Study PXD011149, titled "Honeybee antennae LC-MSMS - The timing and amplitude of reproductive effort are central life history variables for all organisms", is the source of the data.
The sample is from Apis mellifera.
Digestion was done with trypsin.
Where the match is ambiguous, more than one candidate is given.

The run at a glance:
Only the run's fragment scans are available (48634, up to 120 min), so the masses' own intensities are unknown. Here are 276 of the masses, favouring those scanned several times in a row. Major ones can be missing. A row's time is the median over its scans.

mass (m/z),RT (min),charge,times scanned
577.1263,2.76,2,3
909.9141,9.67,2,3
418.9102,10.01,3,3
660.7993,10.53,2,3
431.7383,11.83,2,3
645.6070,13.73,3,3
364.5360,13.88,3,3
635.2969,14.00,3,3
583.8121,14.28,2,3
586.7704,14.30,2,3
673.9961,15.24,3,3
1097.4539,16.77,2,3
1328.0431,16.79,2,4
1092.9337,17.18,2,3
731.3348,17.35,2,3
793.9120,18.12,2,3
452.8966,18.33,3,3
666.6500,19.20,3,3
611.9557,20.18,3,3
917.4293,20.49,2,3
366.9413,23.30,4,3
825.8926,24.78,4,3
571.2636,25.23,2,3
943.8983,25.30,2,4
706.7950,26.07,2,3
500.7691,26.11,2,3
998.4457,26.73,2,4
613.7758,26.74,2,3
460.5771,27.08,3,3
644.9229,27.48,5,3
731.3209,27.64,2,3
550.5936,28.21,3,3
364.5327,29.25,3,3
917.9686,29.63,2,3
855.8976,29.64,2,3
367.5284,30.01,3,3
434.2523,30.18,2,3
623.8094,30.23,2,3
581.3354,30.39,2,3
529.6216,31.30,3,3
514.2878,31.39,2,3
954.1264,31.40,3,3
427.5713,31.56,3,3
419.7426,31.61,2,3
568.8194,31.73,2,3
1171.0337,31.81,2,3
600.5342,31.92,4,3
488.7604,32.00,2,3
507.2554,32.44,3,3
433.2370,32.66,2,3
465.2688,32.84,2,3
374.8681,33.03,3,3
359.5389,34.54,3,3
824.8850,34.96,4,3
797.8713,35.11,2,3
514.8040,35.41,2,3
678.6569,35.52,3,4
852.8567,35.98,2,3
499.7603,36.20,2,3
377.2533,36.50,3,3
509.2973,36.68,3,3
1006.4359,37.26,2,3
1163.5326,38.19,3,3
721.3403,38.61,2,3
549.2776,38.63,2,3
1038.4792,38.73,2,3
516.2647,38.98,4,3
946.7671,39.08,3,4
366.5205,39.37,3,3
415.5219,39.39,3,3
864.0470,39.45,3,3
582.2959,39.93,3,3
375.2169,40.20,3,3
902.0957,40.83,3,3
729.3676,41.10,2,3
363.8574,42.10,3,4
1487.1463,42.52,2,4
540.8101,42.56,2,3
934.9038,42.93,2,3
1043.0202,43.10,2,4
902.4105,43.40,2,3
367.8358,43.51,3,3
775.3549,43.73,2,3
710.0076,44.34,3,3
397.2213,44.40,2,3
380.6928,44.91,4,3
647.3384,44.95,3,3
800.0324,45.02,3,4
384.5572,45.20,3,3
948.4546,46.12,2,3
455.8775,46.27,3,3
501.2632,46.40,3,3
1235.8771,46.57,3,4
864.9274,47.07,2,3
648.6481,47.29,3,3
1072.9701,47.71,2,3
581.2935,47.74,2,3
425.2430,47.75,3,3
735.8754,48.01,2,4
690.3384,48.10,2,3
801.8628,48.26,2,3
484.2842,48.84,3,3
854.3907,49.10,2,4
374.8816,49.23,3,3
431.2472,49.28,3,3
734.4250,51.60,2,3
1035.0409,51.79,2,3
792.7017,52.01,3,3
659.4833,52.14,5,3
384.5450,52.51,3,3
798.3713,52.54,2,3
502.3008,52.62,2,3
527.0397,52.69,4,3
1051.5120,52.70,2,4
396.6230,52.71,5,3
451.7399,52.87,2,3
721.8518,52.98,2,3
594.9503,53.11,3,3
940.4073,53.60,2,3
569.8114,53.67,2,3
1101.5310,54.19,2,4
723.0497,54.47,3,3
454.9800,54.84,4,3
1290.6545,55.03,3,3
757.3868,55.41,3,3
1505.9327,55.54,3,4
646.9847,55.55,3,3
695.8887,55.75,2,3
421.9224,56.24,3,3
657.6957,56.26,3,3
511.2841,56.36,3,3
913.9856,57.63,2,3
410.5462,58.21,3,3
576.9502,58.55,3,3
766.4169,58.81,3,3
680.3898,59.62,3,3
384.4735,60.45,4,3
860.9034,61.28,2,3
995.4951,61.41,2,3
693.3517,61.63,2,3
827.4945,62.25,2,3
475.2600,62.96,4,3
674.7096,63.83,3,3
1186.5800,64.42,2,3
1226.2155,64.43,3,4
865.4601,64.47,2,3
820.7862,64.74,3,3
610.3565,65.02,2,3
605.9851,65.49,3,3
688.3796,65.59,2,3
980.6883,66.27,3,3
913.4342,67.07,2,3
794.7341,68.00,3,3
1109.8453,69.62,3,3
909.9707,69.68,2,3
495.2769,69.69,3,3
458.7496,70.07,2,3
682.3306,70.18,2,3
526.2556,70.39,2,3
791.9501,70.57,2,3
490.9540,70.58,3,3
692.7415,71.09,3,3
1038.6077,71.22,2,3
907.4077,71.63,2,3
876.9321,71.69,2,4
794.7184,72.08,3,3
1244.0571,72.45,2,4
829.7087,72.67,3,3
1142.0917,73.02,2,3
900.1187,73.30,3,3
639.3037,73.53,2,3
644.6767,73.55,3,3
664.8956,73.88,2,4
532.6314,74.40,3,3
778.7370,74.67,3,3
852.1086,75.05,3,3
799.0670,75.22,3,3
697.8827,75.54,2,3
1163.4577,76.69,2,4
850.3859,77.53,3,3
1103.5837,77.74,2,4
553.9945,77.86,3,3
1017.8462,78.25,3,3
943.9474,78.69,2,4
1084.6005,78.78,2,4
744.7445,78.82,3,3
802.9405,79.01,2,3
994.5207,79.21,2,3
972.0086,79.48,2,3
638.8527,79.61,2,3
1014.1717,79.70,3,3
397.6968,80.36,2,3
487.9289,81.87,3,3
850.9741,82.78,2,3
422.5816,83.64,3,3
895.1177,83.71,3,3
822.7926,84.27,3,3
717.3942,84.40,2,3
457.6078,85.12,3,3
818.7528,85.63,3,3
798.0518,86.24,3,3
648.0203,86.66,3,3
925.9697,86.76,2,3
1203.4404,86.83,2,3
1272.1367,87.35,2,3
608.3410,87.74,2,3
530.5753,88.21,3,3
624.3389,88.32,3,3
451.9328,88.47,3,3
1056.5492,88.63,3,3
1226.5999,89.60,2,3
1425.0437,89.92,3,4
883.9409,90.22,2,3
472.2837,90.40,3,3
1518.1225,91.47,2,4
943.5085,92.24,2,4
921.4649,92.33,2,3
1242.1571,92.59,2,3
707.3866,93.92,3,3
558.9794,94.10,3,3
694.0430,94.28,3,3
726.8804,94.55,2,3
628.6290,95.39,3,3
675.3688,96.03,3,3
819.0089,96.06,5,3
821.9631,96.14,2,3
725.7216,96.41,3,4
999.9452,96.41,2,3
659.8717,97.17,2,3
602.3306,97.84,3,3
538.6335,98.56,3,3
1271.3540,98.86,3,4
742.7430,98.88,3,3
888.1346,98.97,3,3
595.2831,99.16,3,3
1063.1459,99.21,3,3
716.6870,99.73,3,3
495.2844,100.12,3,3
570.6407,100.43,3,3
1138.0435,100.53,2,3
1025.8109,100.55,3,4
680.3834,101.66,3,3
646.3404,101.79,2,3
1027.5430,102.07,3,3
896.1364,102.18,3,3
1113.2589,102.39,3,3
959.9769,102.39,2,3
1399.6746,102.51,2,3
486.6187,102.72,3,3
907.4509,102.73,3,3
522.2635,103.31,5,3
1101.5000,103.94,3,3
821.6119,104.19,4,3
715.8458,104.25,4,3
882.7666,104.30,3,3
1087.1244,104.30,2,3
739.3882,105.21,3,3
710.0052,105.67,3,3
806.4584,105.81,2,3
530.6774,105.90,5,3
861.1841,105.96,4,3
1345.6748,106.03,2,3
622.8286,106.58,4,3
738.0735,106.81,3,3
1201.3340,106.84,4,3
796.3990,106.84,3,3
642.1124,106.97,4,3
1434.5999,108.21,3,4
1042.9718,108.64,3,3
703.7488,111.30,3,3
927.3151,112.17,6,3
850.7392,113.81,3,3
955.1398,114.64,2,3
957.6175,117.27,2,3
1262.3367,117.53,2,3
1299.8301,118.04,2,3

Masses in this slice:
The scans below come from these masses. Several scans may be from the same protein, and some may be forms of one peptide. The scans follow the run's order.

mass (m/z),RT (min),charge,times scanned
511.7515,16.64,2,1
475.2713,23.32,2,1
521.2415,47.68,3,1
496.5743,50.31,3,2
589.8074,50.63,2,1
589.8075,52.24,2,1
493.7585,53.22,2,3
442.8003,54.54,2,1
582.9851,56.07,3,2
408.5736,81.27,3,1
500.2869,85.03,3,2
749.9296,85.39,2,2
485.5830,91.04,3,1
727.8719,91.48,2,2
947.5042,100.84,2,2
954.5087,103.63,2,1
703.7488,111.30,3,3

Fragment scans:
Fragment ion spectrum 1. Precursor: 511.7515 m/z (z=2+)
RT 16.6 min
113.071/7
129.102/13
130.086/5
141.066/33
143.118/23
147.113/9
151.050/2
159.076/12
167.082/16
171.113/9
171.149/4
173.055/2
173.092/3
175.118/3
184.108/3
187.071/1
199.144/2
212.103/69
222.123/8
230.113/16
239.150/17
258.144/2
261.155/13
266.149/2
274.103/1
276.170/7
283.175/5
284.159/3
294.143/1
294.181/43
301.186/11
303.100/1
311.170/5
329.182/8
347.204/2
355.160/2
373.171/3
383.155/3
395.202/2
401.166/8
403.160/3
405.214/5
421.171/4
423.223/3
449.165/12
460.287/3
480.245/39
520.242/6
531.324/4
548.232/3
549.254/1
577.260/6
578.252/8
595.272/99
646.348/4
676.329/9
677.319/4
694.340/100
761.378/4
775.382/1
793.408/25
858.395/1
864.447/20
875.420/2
Labelled peaks:
175.118  y1
347.204  y3
460.287  y4
531.324  y5
646.348  y6
761.378  y7
875.420  y8
858.395  y8-NH3
Candidate sequences:
  FNDDAIATR (0.90)
Source protein: LOW QUALITY PROTEIN: uncharacterized protein LOC412936 (LOC412936, A0A7M7MT23)

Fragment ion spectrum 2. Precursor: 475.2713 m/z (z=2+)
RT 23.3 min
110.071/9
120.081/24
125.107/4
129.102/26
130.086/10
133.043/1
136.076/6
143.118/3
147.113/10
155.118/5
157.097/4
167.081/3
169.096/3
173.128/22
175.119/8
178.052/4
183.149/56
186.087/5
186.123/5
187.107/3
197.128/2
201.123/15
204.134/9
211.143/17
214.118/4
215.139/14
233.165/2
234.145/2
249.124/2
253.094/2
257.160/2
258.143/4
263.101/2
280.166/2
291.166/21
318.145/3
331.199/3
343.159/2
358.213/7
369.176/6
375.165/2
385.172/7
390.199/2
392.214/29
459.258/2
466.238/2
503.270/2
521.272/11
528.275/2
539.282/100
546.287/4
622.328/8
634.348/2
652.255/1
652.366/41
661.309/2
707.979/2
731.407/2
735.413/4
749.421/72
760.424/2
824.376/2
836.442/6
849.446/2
Labelled peaks:
147.113  y1
204.134  y2
291.166  y3
392.214  y4
539.282  y5
652.366  y6
749.421  y7
201.123  b2
129.102  y1-H2O
130.086  y1-NH3
186.123  y2-H2O
187.107  y2-NH3
521.272  y5-H2O
731.407  y7-H2O
280.166  b3-H2O
173.128  a2
183.149  internal-PI-CO
211.143  internal-PI
249.124  internal-FT
358.213  internal-PIF
459.258  internal-PIFT
120.081  F immonium
Candidate sequences:
  LSPIFTSGK (0.99)
Source protein: LOW QUALITY PROTEIN: uncharacterized protein LOC412936 (LOC412936, A0A7M7MT23)

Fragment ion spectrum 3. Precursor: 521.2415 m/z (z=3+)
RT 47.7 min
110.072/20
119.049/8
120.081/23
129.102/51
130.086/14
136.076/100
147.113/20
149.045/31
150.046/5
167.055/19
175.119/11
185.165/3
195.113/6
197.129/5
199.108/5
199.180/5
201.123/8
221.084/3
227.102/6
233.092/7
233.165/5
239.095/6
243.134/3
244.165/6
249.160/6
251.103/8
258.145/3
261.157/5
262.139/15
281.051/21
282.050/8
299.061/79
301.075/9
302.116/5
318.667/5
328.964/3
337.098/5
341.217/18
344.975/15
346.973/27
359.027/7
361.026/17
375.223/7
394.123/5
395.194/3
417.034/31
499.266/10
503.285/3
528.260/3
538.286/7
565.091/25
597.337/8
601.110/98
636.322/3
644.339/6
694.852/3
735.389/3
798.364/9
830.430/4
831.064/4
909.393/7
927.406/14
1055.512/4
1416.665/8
Labelled peaks:
147.113  y1
262.139  y2
375.223  y3
538.286  y4
798.364  y6
927.406  y7
1055.512  y8
528.260  y8++
394.123  b3
129.102  y1-H2O
130.086  y1-NH3
909.393  y7-H2O
251.103  a2
136.076  Y immonium
Candidate sequences:
  YDDIKEMEYLDK (0.99)
Source protein: a variant or close relative of LOW QUALITY PROTEIN: uncharacterized protein LOC412936 (LOC412936, A0A7M7MT23)

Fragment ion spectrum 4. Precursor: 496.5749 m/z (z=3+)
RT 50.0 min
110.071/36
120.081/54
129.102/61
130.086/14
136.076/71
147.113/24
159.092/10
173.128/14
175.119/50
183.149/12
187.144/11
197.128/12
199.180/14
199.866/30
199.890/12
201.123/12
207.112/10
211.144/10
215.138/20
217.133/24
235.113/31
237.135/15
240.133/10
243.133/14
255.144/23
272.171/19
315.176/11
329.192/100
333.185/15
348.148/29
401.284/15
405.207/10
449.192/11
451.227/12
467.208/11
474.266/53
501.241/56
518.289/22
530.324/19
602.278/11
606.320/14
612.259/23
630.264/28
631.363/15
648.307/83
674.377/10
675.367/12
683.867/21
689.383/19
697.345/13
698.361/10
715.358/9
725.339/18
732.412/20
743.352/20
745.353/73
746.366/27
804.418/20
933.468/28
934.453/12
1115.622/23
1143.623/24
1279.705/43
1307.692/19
Labelled peaks:
175.119  y1
272.171  y2
329.192  y3
501.241  y5
648.307  y6
745.353  y7
467.208  b4
630.264  b5
743.352  b6
255.144  y2-NH3
348.148  b3-H2O
449.192  b4-H2O
612.259  b5-H2O
725.339  b6-H2O
602.278  a5
715.358  a6
183.149  internal-LP-CO
211.144  internal-LP
110.071  H immonium
120.081  F immonium
136.076  Y immonium
Candidate sequences:
  HPMTYLPFGDGPR (0.99)
Source protein: LOW QUALITY PROTEIN: uncharacterized protein LOC412936 (LOC412936, A0A7M7MT23)

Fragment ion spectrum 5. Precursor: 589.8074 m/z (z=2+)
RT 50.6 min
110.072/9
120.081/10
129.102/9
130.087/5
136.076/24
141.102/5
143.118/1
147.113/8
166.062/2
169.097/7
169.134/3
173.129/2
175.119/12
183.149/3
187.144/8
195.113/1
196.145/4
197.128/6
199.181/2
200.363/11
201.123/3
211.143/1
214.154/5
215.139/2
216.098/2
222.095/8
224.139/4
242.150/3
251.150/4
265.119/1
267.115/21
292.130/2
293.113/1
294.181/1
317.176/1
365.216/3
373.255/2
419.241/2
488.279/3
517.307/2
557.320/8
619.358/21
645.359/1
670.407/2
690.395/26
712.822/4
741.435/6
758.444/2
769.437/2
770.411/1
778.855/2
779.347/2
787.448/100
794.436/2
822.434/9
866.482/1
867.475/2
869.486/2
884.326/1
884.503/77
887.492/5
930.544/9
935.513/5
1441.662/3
Labelled peaks:
175.119  y1
419.241  y3
619.358  y5
690.395  y6
787.448  y7
884.503  y8
769.437  y7-H2O
866.482  y8-H2O
867.475  y8-NH3
267.115  a2
141.102  internal-PA-CO
169.097  internal-PA
173.129  internal-SI-CO
195.113  internal-PP
201.123  internal-SI
136.076  Y immonium
Candidate sequences:
  MYPPASILMR (0.99)
Source protein: LOW QUALITY PROTEIN: uncharacterized protein LOC412936 (LOC412936, A0A7M7MT23)

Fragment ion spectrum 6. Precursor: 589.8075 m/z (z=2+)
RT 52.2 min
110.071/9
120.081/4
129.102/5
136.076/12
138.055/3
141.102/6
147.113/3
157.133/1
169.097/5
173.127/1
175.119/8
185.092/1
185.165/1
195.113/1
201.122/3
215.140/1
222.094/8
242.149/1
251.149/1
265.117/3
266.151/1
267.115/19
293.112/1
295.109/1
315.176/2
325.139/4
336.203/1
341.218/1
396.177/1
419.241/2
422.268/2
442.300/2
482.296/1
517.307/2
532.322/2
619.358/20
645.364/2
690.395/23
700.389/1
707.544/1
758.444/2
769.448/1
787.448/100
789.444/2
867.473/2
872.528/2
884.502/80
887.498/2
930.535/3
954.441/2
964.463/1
Same precursor as scan 5, but 2 min later. The peaks in common include scan 5's y1, y3, y5, y6, y7 and y8.
Labelled peaks:
175.119  y1
419.241  y3
532.322  y4
619.358  y5
690.395  y6
787.448  y7
884.502  y8
295.109  b2
769.448  y7-H2O
867.473  y8-NH3
267.115  a2
141.102  internal-PA-CO
169.097  internal-PA
173.127  internal-SI-CO
195.113  internal-PP
201.122  internal-SI
266.151  internal-PPA
482.296  internal-PASIL
136.076  Y immonium
Candidate sequences:
  MYPPASILMR (0.99)
Source protein: LOW QUALITY PROTEIN: uncharacterized protein LOC412936 (LOC412936, A0A7M7MT23)

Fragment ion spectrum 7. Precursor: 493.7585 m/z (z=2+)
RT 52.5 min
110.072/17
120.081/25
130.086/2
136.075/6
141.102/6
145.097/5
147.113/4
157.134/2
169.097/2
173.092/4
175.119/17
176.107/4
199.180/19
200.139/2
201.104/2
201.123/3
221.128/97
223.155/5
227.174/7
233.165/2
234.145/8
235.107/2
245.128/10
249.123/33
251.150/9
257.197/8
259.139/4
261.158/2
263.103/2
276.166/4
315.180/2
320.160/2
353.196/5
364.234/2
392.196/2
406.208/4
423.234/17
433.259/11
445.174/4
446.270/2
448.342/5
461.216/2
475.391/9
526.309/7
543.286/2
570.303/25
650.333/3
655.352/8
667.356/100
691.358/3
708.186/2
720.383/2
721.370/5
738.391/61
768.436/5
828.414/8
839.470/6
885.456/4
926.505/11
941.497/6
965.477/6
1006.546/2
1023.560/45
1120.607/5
Labelled peaks:
175.119  y1
276.166  y2
423.234  y3
570.303  y4
667.356  y5
738.391  y6
885.456  y7
249.123  b2
320.160  b3
259.139  y2-NH3
406.208  y3-NH3
650.333  y5-NH3
720.383  y6-H2O
721.370  y6-NH3
221.128  a2
141.102  internal-AP-CO
169.097  internal-AP
245.128  internal-PF
392.196  internal-PFF
120.081  F immonium
Candidate sequences:
  TFAPFFTR (0.99)
Source protein: LOW QUALITY PROTEIN: uncharacterized protein LOC412936 (LOC412936, A0A7M7MT23)
Likely interfering peptide: IIMPPSALEHLTR, charge 3, m/z 493.28; its peaks: b2 227.174, y4 526.309, y5 655.352, y6 768.436, y7 839.470, y8 926.505, y9 1023.560, y10 1120.607

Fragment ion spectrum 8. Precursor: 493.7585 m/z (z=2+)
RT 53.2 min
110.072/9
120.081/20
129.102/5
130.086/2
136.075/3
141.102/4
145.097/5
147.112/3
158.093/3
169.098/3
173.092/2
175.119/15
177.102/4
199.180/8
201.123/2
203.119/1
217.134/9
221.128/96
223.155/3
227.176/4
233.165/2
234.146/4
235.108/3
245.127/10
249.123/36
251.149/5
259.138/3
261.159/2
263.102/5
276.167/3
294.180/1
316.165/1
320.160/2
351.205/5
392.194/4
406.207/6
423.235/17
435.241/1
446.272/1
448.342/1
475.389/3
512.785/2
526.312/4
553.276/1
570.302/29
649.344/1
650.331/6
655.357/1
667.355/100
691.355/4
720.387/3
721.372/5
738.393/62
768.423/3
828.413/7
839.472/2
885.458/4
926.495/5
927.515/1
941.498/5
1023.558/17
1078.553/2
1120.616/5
Same precursor as scan 7. The peaks in common include scan 7's b3, y1, y2, y3, y4, y5, y6 and y7.
Labelled peaks:
175.119  y1
276.167  y2
423.235  y3
570.302  y4
667.355  y5
738.393  y6
885.458  y7
249.123  b2
320.160  b3
158.093  y1-NH3
259.138  y2-NH3
406.207  y3-NH3
553.276  y4-NH3
649.344  y5-H2O
650.331  y5-NH3
720.387  y6-H2O
721.372  y6-NH3
221.128  a2
141.102  internal-AP-CO
169.098  internal-AP
217.134  internal-PF-CO
245.127  internal-PF
316.165  internal-FAP
392.194  internal-PFF
120.081  F immonium
Candidate sequences:
  TFAPFFTR (0.99)
Source protein: LOW QUALITY PROTEIN: uncharacterized protein LOC412936 (LOC412936, A0A7M7MT23)

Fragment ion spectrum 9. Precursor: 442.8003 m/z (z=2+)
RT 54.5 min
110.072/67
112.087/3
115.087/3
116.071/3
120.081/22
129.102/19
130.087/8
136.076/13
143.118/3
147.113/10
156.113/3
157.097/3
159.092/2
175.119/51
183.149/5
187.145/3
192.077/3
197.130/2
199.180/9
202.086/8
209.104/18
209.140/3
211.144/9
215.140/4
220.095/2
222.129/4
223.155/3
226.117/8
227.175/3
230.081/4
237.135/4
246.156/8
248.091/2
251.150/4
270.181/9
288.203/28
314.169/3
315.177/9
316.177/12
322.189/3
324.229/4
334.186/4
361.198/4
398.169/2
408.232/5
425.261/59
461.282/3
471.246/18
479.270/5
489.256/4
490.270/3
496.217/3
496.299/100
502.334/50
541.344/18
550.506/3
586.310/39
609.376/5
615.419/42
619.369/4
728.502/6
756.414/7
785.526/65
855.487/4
Labelled peaks:
175.119  y1
288.203  y2
502.334  y4
615.419  y5
728.502  y6
785.526  y7
157.097  b2
270.181  b3
129.102  a2
112.087  R-NH3 immonium
Candidate sequences:
  VGLITILR (0.99)
Source protein: LOW QUALITY PROTEIN: uncharacterized protein LOC412936 (LOC412936, A0A7M7MT23)

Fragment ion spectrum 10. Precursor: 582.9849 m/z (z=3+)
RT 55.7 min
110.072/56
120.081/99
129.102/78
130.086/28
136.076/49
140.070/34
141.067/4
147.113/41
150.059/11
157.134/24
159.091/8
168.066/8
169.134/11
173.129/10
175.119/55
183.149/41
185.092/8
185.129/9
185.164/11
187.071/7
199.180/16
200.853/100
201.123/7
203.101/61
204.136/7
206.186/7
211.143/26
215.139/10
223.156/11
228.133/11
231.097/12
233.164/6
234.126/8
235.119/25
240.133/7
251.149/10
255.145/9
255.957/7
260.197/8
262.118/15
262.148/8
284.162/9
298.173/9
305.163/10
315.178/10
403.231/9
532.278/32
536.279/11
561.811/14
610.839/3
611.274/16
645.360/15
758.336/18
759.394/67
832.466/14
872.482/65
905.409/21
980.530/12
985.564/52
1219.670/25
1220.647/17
Labelled peaks:
175.119  y1
403.231  y3
532.278  y4
645.360  y5
759.394  y6
872.482  y7
985.564  y8
561.811  y9++
1219.670  y10
231.097  b2
203.101  a2
298.173  internal-PLS
110.072  H immonium
Candidate sequences:
  TEPLSPHLLNLEVER (0.99)
Source protein: LOW QUALITY PROTEIN: uncharacterized protein LOC412936 (LOC412936, A0A7M7MT23)

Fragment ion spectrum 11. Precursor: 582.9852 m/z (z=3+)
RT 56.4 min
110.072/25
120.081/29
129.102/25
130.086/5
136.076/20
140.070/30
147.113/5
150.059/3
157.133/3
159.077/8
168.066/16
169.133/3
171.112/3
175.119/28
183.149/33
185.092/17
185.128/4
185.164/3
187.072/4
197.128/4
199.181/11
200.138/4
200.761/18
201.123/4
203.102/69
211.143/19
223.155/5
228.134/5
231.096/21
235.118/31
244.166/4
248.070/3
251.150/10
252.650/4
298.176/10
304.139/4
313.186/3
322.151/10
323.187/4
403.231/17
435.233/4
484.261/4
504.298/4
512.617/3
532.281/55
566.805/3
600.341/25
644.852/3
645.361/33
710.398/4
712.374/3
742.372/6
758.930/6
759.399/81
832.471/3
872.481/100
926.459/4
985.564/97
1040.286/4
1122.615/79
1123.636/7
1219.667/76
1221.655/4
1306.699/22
Same precursor as scan 10. The peaks in common include scan 10's y1, y3, y4, y5, y6, y7, y8 and y10.
Labelled peaks:
175.119  y1
403.231  y3
532.281  y4
645.361  y5
323.187  y5++
759.399  y6
872.481  y7
985.564  y8
1122.615  y9
1219.667  y10
1306.699  y11
710.398  y12++
758.930  y13++
231.096  b2
742.372  y6-NH3
644.852  y11-H2O++
203.102  a2
183.149  internal-PL-CO
185.092  internal-SP
200.138  internal-LN-CO
201.123  internal-LS
211.143  internal-PL
223.155  internal-HL-CO
228.134  internal-LN
235.118  internal-PH
251.150  internal-HL
298.176  internal-PLS
304.139  internal-SPH-H2O
322.151  internal-SPH
435.233  internal-LSPH
110.072  H immonium
Candidate sequences:
  TEPLSPHLLNLEVER (0.99)
Source protein: LOW QUALITY PROTEIN: uncharacterized protein LOC412936 (LOC412936, A0A7M7MT23)

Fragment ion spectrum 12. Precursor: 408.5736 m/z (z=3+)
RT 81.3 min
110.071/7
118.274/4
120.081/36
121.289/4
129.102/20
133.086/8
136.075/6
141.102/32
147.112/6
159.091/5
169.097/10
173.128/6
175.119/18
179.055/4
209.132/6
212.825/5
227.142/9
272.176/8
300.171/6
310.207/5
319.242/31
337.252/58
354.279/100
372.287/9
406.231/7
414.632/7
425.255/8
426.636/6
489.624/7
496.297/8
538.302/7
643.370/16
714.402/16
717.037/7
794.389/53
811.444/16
Labelled peaks:
175.119  y1
425.255  y3
496.297  y4
643.370  y5
714.402  y6
811.444  y7
406.231  y7++
300.171  b2
272.176  a2
110.071  H immonium
120.081  F immonium
159.091  W immonium
Candidate sequences:
  IWIPAFAIHR (0.99)
Source protein: LOW QUALITY PROTEIN: uncharacterized protein LOC412936 (LOC412936, A0A7M7MT23)

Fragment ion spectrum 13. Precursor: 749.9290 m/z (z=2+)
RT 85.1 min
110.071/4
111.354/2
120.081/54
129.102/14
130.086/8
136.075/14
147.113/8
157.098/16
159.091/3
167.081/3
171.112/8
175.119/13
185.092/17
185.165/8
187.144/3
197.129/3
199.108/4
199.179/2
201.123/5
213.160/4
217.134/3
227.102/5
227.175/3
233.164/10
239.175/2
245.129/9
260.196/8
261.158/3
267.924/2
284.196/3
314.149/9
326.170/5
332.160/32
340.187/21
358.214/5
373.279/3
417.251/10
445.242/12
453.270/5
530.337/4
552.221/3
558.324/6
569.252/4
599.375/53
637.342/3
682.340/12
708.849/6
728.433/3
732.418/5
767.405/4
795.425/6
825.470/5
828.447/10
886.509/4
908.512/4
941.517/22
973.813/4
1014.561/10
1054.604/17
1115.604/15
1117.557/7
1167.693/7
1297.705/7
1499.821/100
Labelled peaks:
147.113  y1
260.196  y2
373.279  y3
599.375  y5
828.447  y7
941.517  y8
1054.604  y9
1167.693  y10
185.092  b2
332.160  b3
445.242  b4
558.324  b5
129.102  y1-H2O
130.086  y1-NH3
167.081  b2-H2O
314.149  b3-H2O
157.098  a2
417.251  a4
199.108  internal-PE-CO
199.179  internal-LL-CO
217.134  internal-PF-CO
227.102  internal-PE
227.175  internal-LL
233.164  internal-FL-CO
245.129  internal-PF
261.158  internal-FL
340.187  internal-PEL
358.214  internal-PFL
453.270  internal-PELI
120.081  F immonium
Candidate sequences:
  SPFLLLNDPELIK (0.99)
Source protein: LOW QUALITY PROTEIN: uncharacterized protein LOC412936 (LOC412936, A0A7M7MT23)

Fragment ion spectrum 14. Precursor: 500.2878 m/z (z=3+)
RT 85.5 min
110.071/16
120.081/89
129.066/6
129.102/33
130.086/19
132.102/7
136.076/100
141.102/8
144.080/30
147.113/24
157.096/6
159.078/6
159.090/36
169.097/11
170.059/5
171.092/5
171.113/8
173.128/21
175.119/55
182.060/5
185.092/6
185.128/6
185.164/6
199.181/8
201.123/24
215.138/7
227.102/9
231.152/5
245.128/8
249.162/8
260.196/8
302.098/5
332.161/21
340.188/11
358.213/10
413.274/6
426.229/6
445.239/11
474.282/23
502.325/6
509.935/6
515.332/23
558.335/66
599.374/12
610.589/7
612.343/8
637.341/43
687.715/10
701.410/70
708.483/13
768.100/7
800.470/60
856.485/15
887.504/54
Same neutral mass as scan 13, at another charge and at about the same time. Shared peaks include scan 13's b2, b3, b4, b5, y1, y2 and y5.
Labelled peaks:
147.113  y1
260.196  y2
502.325  y4
599.374  y5
185.092  b2
332.161  b3
445.239  b4
558.335  b5
129.102  y1-H2O
130.086  y1-NH3
157.096  a2
340.188  internal-PEL
358.213  internal-PFL
120.081  F immonium
Candidate sequences:
  SPFLLLNDPELIK (0.99)
Source protein: LOW QUALITY PROTEIN: uncharacterized protein LOC412936 (LOC412936, A0A7M7MT23)

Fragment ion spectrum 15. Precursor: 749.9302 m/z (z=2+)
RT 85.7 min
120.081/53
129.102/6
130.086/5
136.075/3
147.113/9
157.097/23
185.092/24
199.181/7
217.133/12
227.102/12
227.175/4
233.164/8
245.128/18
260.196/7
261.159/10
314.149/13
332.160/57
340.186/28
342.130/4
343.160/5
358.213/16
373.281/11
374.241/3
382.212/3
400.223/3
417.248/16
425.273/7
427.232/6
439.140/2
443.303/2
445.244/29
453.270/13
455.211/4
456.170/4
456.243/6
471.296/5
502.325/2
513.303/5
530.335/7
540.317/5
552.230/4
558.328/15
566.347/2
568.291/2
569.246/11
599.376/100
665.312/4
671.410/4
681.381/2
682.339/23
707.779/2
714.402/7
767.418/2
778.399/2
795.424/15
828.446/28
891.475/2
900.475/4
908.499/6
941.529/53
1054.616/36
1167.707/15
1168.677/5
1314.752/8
The same precursor as scan 13. The peaks in common include that scan's y1, y2, y3, y5, y7, y8, y9 and y10.
Labelled peaks:
147.113  y1
260.196  y2
373.281  y3
502.325  y4
599.376  y5
714.402  y6
828.446  y7
941.529  y8
1054.616  y9
1167.707  y10
185.092  b2
332.160  b3
445.244  b4
558.328  b5
671.410  b6
900.475  b8
129.102  y1-H2O
130.086  y1-NH3
314.149  b3-H2O
427.232  b4-H2O
540.317  b5-H2O
157.097  a2
417.248  a4
530.335  a5
199.181  internal-LL-CO
217.133  internal-PF-CO
227.102  internal-PE
227.175  internal-LL
233.164  internal-FL-CO
245.128  internal-PF
261.159  internal-FL
340.186  internal-PEL
342.130  internal-DPE
343.160  internal-LND
358.213  internal-PFL
374.241  internal-FLL
453.270  internal-PELI
455.211  internal-DPEL
456.170  internal-NDPE
456.243  internal-LLND
471.296  internal-PFLL
120.081  F immonium
Candidate sequences:
  SPFLLLNDPELIK (0.99)
Source protein: LOW QUALITY PROTEIN: uncharacterized protein LOC412936 (LOC412936, A0A7M7MT23)

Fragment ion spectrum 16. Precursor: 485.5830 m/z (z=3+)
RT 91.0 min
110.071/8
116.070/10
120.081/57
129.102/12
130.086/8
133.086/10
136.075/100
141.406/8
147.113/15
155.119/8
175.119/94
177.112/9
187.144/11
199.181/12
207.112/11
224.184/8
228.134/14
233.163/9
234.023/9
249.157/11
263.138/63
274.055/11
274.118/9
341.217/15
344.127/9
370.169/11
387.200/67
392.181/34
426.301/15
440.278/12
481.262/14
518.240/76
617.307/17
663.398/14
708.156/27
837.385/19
Labelled peaks:
175.119  y1
387.200  y3
518.240  y4
617.307  y5
837.385  y7
392.181  b3
370.169  y3-NH3
249.157  a2
263.138  internal-YV
344.127  internal-MPD
136.075  Y immonium
Candidate sequences:
  LYDLLGYVMPDR (0.99)
Source protein: LOW QUALITY PROTEIN: uncharacterized protein LOC412936 (LOC412936, A0A7M7MT23)

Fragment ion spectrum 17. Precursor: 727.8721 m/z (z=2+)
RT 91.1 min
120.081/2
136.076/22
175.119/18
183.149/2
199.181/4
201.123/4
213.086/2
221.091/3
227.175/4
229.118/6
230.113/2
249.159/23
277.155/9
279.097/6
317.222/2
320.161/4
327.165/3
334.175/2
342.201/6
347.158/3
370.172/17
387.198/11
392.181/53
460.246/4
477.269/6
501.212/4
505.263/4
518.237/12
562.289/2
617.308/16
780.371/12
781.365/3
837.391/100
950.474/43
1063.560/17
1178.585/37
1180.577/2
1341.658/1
The same neutral mass as scan 16, at another charge and at about the same time. The peaks in common include that scan's b3, y1, y3, y4, y5 and y7.
Labelled peaks:
175.119  y1
387.198  y3
518.237  y4
617.308  y5
780.371  y6
837.391  y7
950.474  y8
1063.560  y9
1178.585  y10
1341.658  y11
277.155  b2
392.181  b3
505.263  b4
370.172  y3-NH3
501.212  y4-NH3
249.159  a2
477.269  a4
199.181  internal-LL-CO
201.123  internal-DL-CO
213.086  internal-PD
221.091  internal-GY
227.175  internal-LL
229.118  internal-DL
279.097  internal-YD
320.161  internal-GYV
334.175  internal-LGY
342.201  internal-DLL
136.076  Y immonium
Candidate sequences:
  LYDLLGYVMPDR (0.99)
Source protein: LOW QUALITY PROTEIN: uncharacterized protein LOC412936 (LOC412936, A0A7M7MT23)

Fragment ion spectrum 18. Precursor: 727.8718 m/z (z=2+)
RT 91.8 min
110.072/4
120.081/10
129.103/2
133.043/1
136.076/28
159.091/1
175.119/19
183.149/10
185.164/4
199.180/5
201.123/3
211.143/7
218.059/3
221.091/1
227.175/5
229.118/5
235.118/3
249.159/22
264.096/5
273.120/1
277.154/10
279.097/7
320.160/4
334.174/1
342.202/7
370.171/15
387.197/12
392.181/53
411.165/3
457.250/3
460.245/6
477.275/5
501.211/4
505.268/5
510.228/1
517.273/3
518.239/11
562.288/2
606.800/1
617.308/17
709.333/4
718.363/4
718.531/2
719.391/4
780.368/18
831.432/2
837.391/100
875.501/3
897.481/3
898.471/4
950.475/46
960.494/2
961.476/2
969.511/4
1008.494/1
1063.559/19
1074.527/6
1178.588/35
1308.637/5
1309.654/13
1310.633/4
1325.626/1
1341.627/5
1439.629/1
The same precursor as scan 17. Recurring here: that scan's y3, y4, y5, y6, y7, y8, y9 and y10.
Labelled peaks:
175.119  y1
387.197  y3
518.239  y4
617.308  y5
780.368  y6
837.391  y7
950.475  y8
1063.559  y9
1178.588  y10
277.154  b2
392.181  b3
505.268  b4
273.120  y2-NH3
370.171  y3-NH3
501.211  y4-NH3
249.159  a2
199.180  internal-LL-CO
201.123  internal-DL-CO
221.091  internal-GY
227.175  internal-LL
229.118  internal-DL
279.097  internal-YD
320.160  internal-GYV
334.174  internal-LGY
342.202  internal-DLL
136.076  Y immonium
Candidate sequences:
  LYDLLGYVMPDR (0.99)
Source protein: LOW QUALITY PROTEIN: uncharacterized protein LOC412936 (LOC412936, A0A7M7MT23)

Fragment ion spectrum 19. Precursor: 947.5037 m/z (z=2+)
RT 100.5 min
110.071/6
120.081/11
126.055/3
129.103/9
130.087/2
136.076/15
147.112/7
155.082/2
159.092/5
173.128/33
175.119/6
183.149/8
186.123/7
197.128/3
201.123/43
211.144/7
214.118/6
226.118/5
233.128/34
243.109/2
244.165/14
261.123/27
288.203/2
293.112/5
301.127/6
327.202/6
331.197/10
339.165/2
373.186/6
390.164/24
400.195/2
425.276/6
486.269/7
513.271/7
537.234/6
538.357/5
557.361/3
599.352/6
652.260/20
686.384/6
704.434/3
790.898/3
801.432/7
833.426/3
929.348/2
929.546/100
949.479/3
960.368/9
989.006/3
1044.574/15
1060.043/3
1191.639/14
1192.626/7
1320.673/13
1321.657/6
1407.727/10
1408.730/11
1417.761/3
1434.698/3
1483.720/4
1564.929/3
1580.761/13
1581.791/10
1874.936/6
Labelled peaks:
147.112  y1
244.165  y2
331.197  y3
557.361  y5
704.434  y6
929.546  y9
1044.574  y10
1191.639  y11
1320.673  y12
790.898  y14++
201.123  b2
129.103  y1-H2O
130.087  y1-NH3
173.128  a2
155.082  internal-PG
183.149  internal-IP-CO
211.144  internal-IP
226.118  internal-PGA
233.128  internal-PY-CO
261.123  internal-PY
293.112  internal-YE
373.186  internal-PGAF
390.164  internal-PYE
486.269  internal-PGAFL
537.234  internal-PYEF
599.352  internal-PGAFLL
652.260  internal-PYEFD
120.081  F immonium
136.076  Y immonium
Candidate sequences:
  TVIPYEFDPGAFLLSPK (0.99)
Source protein: a variant or close relative of LOW QUALITY PROTEIN: uncharacterized protein LOC412936 (LOC412936, A0A7M7MT23)

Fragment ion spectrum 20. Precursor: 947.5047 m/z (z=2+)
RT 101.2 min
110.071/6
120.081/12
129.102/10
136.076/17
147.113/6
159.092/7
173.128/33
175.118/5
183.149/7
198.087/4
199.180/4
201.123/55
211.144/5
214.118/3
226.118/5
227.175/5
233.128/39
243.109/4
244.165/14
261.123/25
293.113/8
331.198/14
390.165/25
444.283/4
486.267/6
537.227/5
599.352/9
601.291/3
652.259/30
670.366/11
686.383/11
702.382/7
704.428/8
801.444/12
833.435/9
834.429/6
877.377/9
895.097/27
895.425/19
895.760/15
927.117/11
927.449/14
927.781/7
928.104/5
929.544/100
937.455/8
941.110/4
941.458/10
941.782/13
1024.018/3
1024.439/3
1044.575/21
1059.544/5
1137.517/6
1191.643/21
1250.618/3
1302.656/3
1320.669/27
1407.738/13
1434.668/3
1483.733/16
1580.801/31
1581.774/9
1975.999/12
The same precursor as scan 19. The peaks in common include that scan's y1, y2, y3, y6, y9, y10, y11 and y12.
Labelled peaks:
147.113  y1
244.165  y2
331.198  y3
444.283  y4
704.428  y6
929.544  y9
1044.575  y10
1191.643  y11
1320.669  y12
1483.733  y13
1580.801  y14
201.123  b2
129.102  y1-H2O
1302.656  y12-H2O
173.128  a2
183.149  internal-IP-CO
199.180  internal-LL-CO
211.144  internal-IP
226.118  internal-PGA
227.175  internal-LL
233.128  internal-PY-CO
261.123  internal-PY
293.113  internal-YE
390.165  internal-PYE
486.267  internal-PGAFL
599.352  internal-PGAFLL
652.259  internal-PYEFD
120.081  F immonium
136.076  Y immonium
Candidate sequences:
  TVIPYEFDPGAFLLSPK (0.99)
Source protein: a variant or close relative of LOW QUALITY PROTEIN: uncharacterized protein LOC412936 (LOC412936, A0A7M7MT23)

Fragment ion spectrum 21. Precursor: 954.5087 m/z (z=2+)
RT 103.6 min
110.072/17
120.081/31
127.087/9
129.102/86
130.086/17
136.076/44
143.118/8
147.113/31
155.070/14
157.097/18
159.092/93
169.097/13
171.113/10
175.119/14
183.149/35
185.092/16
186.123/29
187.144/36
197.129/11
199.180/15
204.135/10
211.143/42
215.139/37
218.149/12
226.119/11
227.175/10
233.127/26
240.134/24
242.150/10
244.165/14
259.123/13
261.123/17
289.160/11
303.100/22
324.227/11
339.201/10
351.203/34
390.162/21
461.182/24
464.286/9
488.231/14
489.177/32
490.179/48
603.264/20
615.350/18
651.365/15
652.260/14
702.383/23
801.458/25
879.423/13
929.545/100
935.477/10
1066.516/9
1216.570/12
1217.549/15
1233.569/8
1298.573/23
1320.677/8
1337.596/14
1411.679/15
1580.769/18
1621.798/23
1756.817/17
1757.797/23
Labelled peaks:
147.113  y1
244.165  y2
929.545  y9
1320.677  y12
215.139  b2
129.102  y1-H2O
130.086  y1-NH3
197.129  b2-H2O
187.144  a2
226.119  internal-PGA
324.227  internal-IIP
390.162  internal-PYE
652.260  internal-PYEFD
120.081  F immonium
136.076  Y immonium
Candidate sequences:
  TIIPYEFDPGAFLLSPK (0.90)
Source protein: a variant or close relative of LOW QUALITY PROTEIN: uncharacterized protein LOC412936 (LOC412936, A0A7M7MT23)

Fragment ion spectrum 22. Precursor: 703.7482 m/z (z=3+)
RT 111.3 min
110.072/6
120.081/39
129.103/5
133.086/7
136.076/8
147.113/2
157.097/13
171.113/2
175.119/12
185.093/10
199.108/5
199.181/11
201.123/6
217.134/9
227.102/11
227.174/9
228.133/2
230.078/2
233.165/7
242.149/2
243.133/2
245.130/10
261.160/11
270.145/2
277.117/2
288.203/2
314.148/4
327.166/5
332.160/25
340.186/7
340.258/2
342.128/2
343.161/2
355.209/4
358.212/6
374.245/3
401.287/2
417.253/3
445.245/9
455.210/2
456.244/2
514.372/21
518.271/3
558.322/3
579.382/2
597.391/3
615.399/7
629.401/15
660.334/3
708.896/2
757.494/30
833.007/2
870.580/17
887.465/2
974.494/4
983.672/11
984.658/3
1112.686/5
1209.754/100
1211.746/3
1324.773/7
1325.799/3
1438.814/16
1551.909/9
Compared with scan 15, the neutral mass is about 610.38 Da heavier. The peaks in common include scan 15's b2, b3, b4 and b5. Moved by the same mass: that scan's y1 to 757.494 (y6 here), y2 to 870.580 (y7 here), y3 to 983.672 (y8 here), y4 to 1112.686 (y9 here), y5 to 1209.754 (y10 here).
Labelled peaks:
175.119  y1
288.203  y2
401.287  y3
514.372  y4
629.401  y5
757.494  y6
870.580  y7
983.672  y8
1112.686  y9
1209.754  y10
1324.773  y11
1438.814  y12
1551.909  y13
833.007  y14++
185.093  b2
332.160  b3
445.245  b4
558.322  b5
314.148  b3-H2O
157.097  a2
417.253  a4
199.108  internal-PE-CO
199.181  internal-LL-CO
217.134  internal-PF-CO
227.102  internal-PE
227.174  internal-LL
228.133  internal-LN
230.078  internal-ND
233.165  internal-FL-CO
243.133  internal-EL
245.130  internal-PF
261.160  internal-FL
340.186  internal-PEL
340.258  internal-LLL
342.128  internal-DPE
343.161  internal-LND
358.212  internal-PFL
374.245  internal-FLL
455.210  internal-DPEL
456.244  internal-LLND
120.081  F immonium
Candidate sequences:
  SPFLLLNDPELIKDILIR (0.99)
Source protein: LOW QUALITY PROTEIN: uncharacterized protein LOC412936 (LOC412936, A0A7M7MT23)

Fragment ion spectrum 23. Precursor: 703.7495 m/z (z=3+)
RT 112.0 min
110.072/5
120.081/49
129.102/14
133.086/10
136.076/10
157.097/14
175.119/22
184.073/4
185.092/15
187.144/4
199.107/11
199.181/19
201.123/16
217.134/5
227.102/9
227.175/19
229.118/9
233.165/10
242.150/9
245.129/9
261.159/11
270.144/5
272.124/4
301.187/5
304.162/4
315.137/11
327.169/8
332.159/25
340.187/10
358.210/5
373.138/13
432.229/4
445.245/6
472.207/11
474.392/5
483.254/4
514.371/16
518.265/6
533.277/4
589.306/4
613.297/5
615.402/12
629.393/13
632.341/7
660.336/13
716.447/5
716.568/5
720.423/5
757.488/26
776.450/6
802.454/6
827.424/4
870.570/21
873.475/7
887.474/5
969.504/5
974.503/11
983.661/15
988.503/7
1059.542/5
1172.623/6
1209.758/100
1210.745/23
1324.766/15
Same precursor as scan 22. Shared peaks include scan 22's y1, y4, y5, y6, y7, y8, y10 and y11.
Labelled peaks:
175.119  y1
514.371  y4
629.393  y5
757.488  y6
870.570  y7
983.661  y8
1209.758  y10
1324.766  y11
776.450  y13++
185.092  b2
332.159  b3
445.245  b4
157.097  a2
304.162  a3
199.107  internal-PE-CO
199.181  internal-LL-CO
201.123  internal-DI-CO
217.134  internal-PF-CO
227.102  internal-PE
227.175  internal-LL
229.118  internal-DI
233.165  internal-FL-CO
245.129  internal-PF
261.159  internal-FL
340.187  internal-PEL
358.210  internal-PFL
120.081  F immonium
Candidate sequences:
  SPFLLLNDPELIKDILIR (0.99)
Source protein: LOW QUALITY PROTEIN: uncharacterized protein LOC412936 (LOC412936, A0A7M7MT23)

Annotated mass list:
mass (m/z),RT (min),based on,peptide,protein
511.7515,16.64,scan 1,FNDDAIATR,LOW QUALITY PROTEIN: uncharacterized protein LOC412936 (A0A7M7MT23)
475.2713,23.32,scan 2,LSPIFTSGK,LOW QUALITY PROTEIN: uncharacterized protein LOC412936 (A0A7M7MT23)
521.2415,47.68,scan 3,YDDIKEMEYLDK,a variant or close relative of LOW QUALITY PROTEIN: uncharacterized protein LOC412936 (A0A7M7MT23)
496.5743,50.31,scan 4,HPMTYLPFGDGPR,LOW QUALITY PROTEIN: uncharacterized protein LOC412936 (A0A7M7MT23)
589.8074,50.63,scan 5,MYPPASILMR,LOW QUALITY PROTEIN: uncharacterized protein LOC412936 (A0A7M7MT23)
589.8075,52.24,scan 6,MYPPASILMR,LOW QUALITY PROTEIN: uncharacterized protein LOC412936 (A0A7M7MT23)
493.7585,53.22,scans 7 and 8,TFAPFFTR,LOW QUALITY PROTEIN: uncharacterized protein LOC412936 (A0A7M7MT23)
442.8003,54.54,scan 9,VGLITILR,LOW QUALITY PROTEIN: uncharacterized protein LOC412936 (A0A7M7MT23)
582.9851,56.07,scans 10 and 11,TEPLSPHLLNLEVER,LOW QUALITY PROTEIN: uncharacterized protein LOC412936 (A0A7M7MT23)
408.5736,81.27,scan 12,IWIPAFAIHR,LOW QUALITY PROTEIN: uncharacterized protein LOC412936 (A0A7M7MT23)
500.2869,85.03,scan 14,SPFLLLNDPELIK,LOW QUALITY PROTEIN: uncharacterized protein LOC412936 (A0A7M7MT23)
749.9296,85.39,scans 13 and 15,SPFLLLNDPELIK,LOW QUALITY PROTEIN: uncharacterized protein LOC412936 (A0A7M7MT23)
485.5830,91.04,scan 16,LYDLLGYVMPDR,LOW QUALITY PROTEIN: uncharacterized protein LOC412936 (A0A7M7MT23)
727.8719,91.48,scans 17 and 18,LYDLLGYVMPDR,LOW QUALITY PROTEIN: uncharacterized protein LOC412936 (A0A7M7MT23)
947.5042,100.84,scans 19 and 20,TVIPYEFDPGAFLLSPK,a variant or close relative of LOW QUALITY PROTEIN: uncharacterized protein LOC412936 (A0A7M7MT23)
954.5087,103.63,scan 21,TIIPYEFDPGAFLLSPK,a variant or close relative of LOW QUALITY PROTEIN: uncharacterized protein LOC412936 (A0A7M7MT23)
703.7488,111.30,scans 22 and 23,SPFLLLNDPELIKDILIR,LOW QUALITY PROTEIN: uncharacterized protein LOC412936 (A0A7M7MT23)

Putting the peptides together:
- Scans 1, 2, 3, 4, 5, 6, 7, 8, 9, 10, 11, 12, 13, 14, 15, 16, 17, 18, 19, 20, 21, 22 and 23: 14 peptides of LOW QUALITY PROTEIN: uncharacterized protein LOC412936 (LOC412936, A0A7M7MT23) or of its close relatives.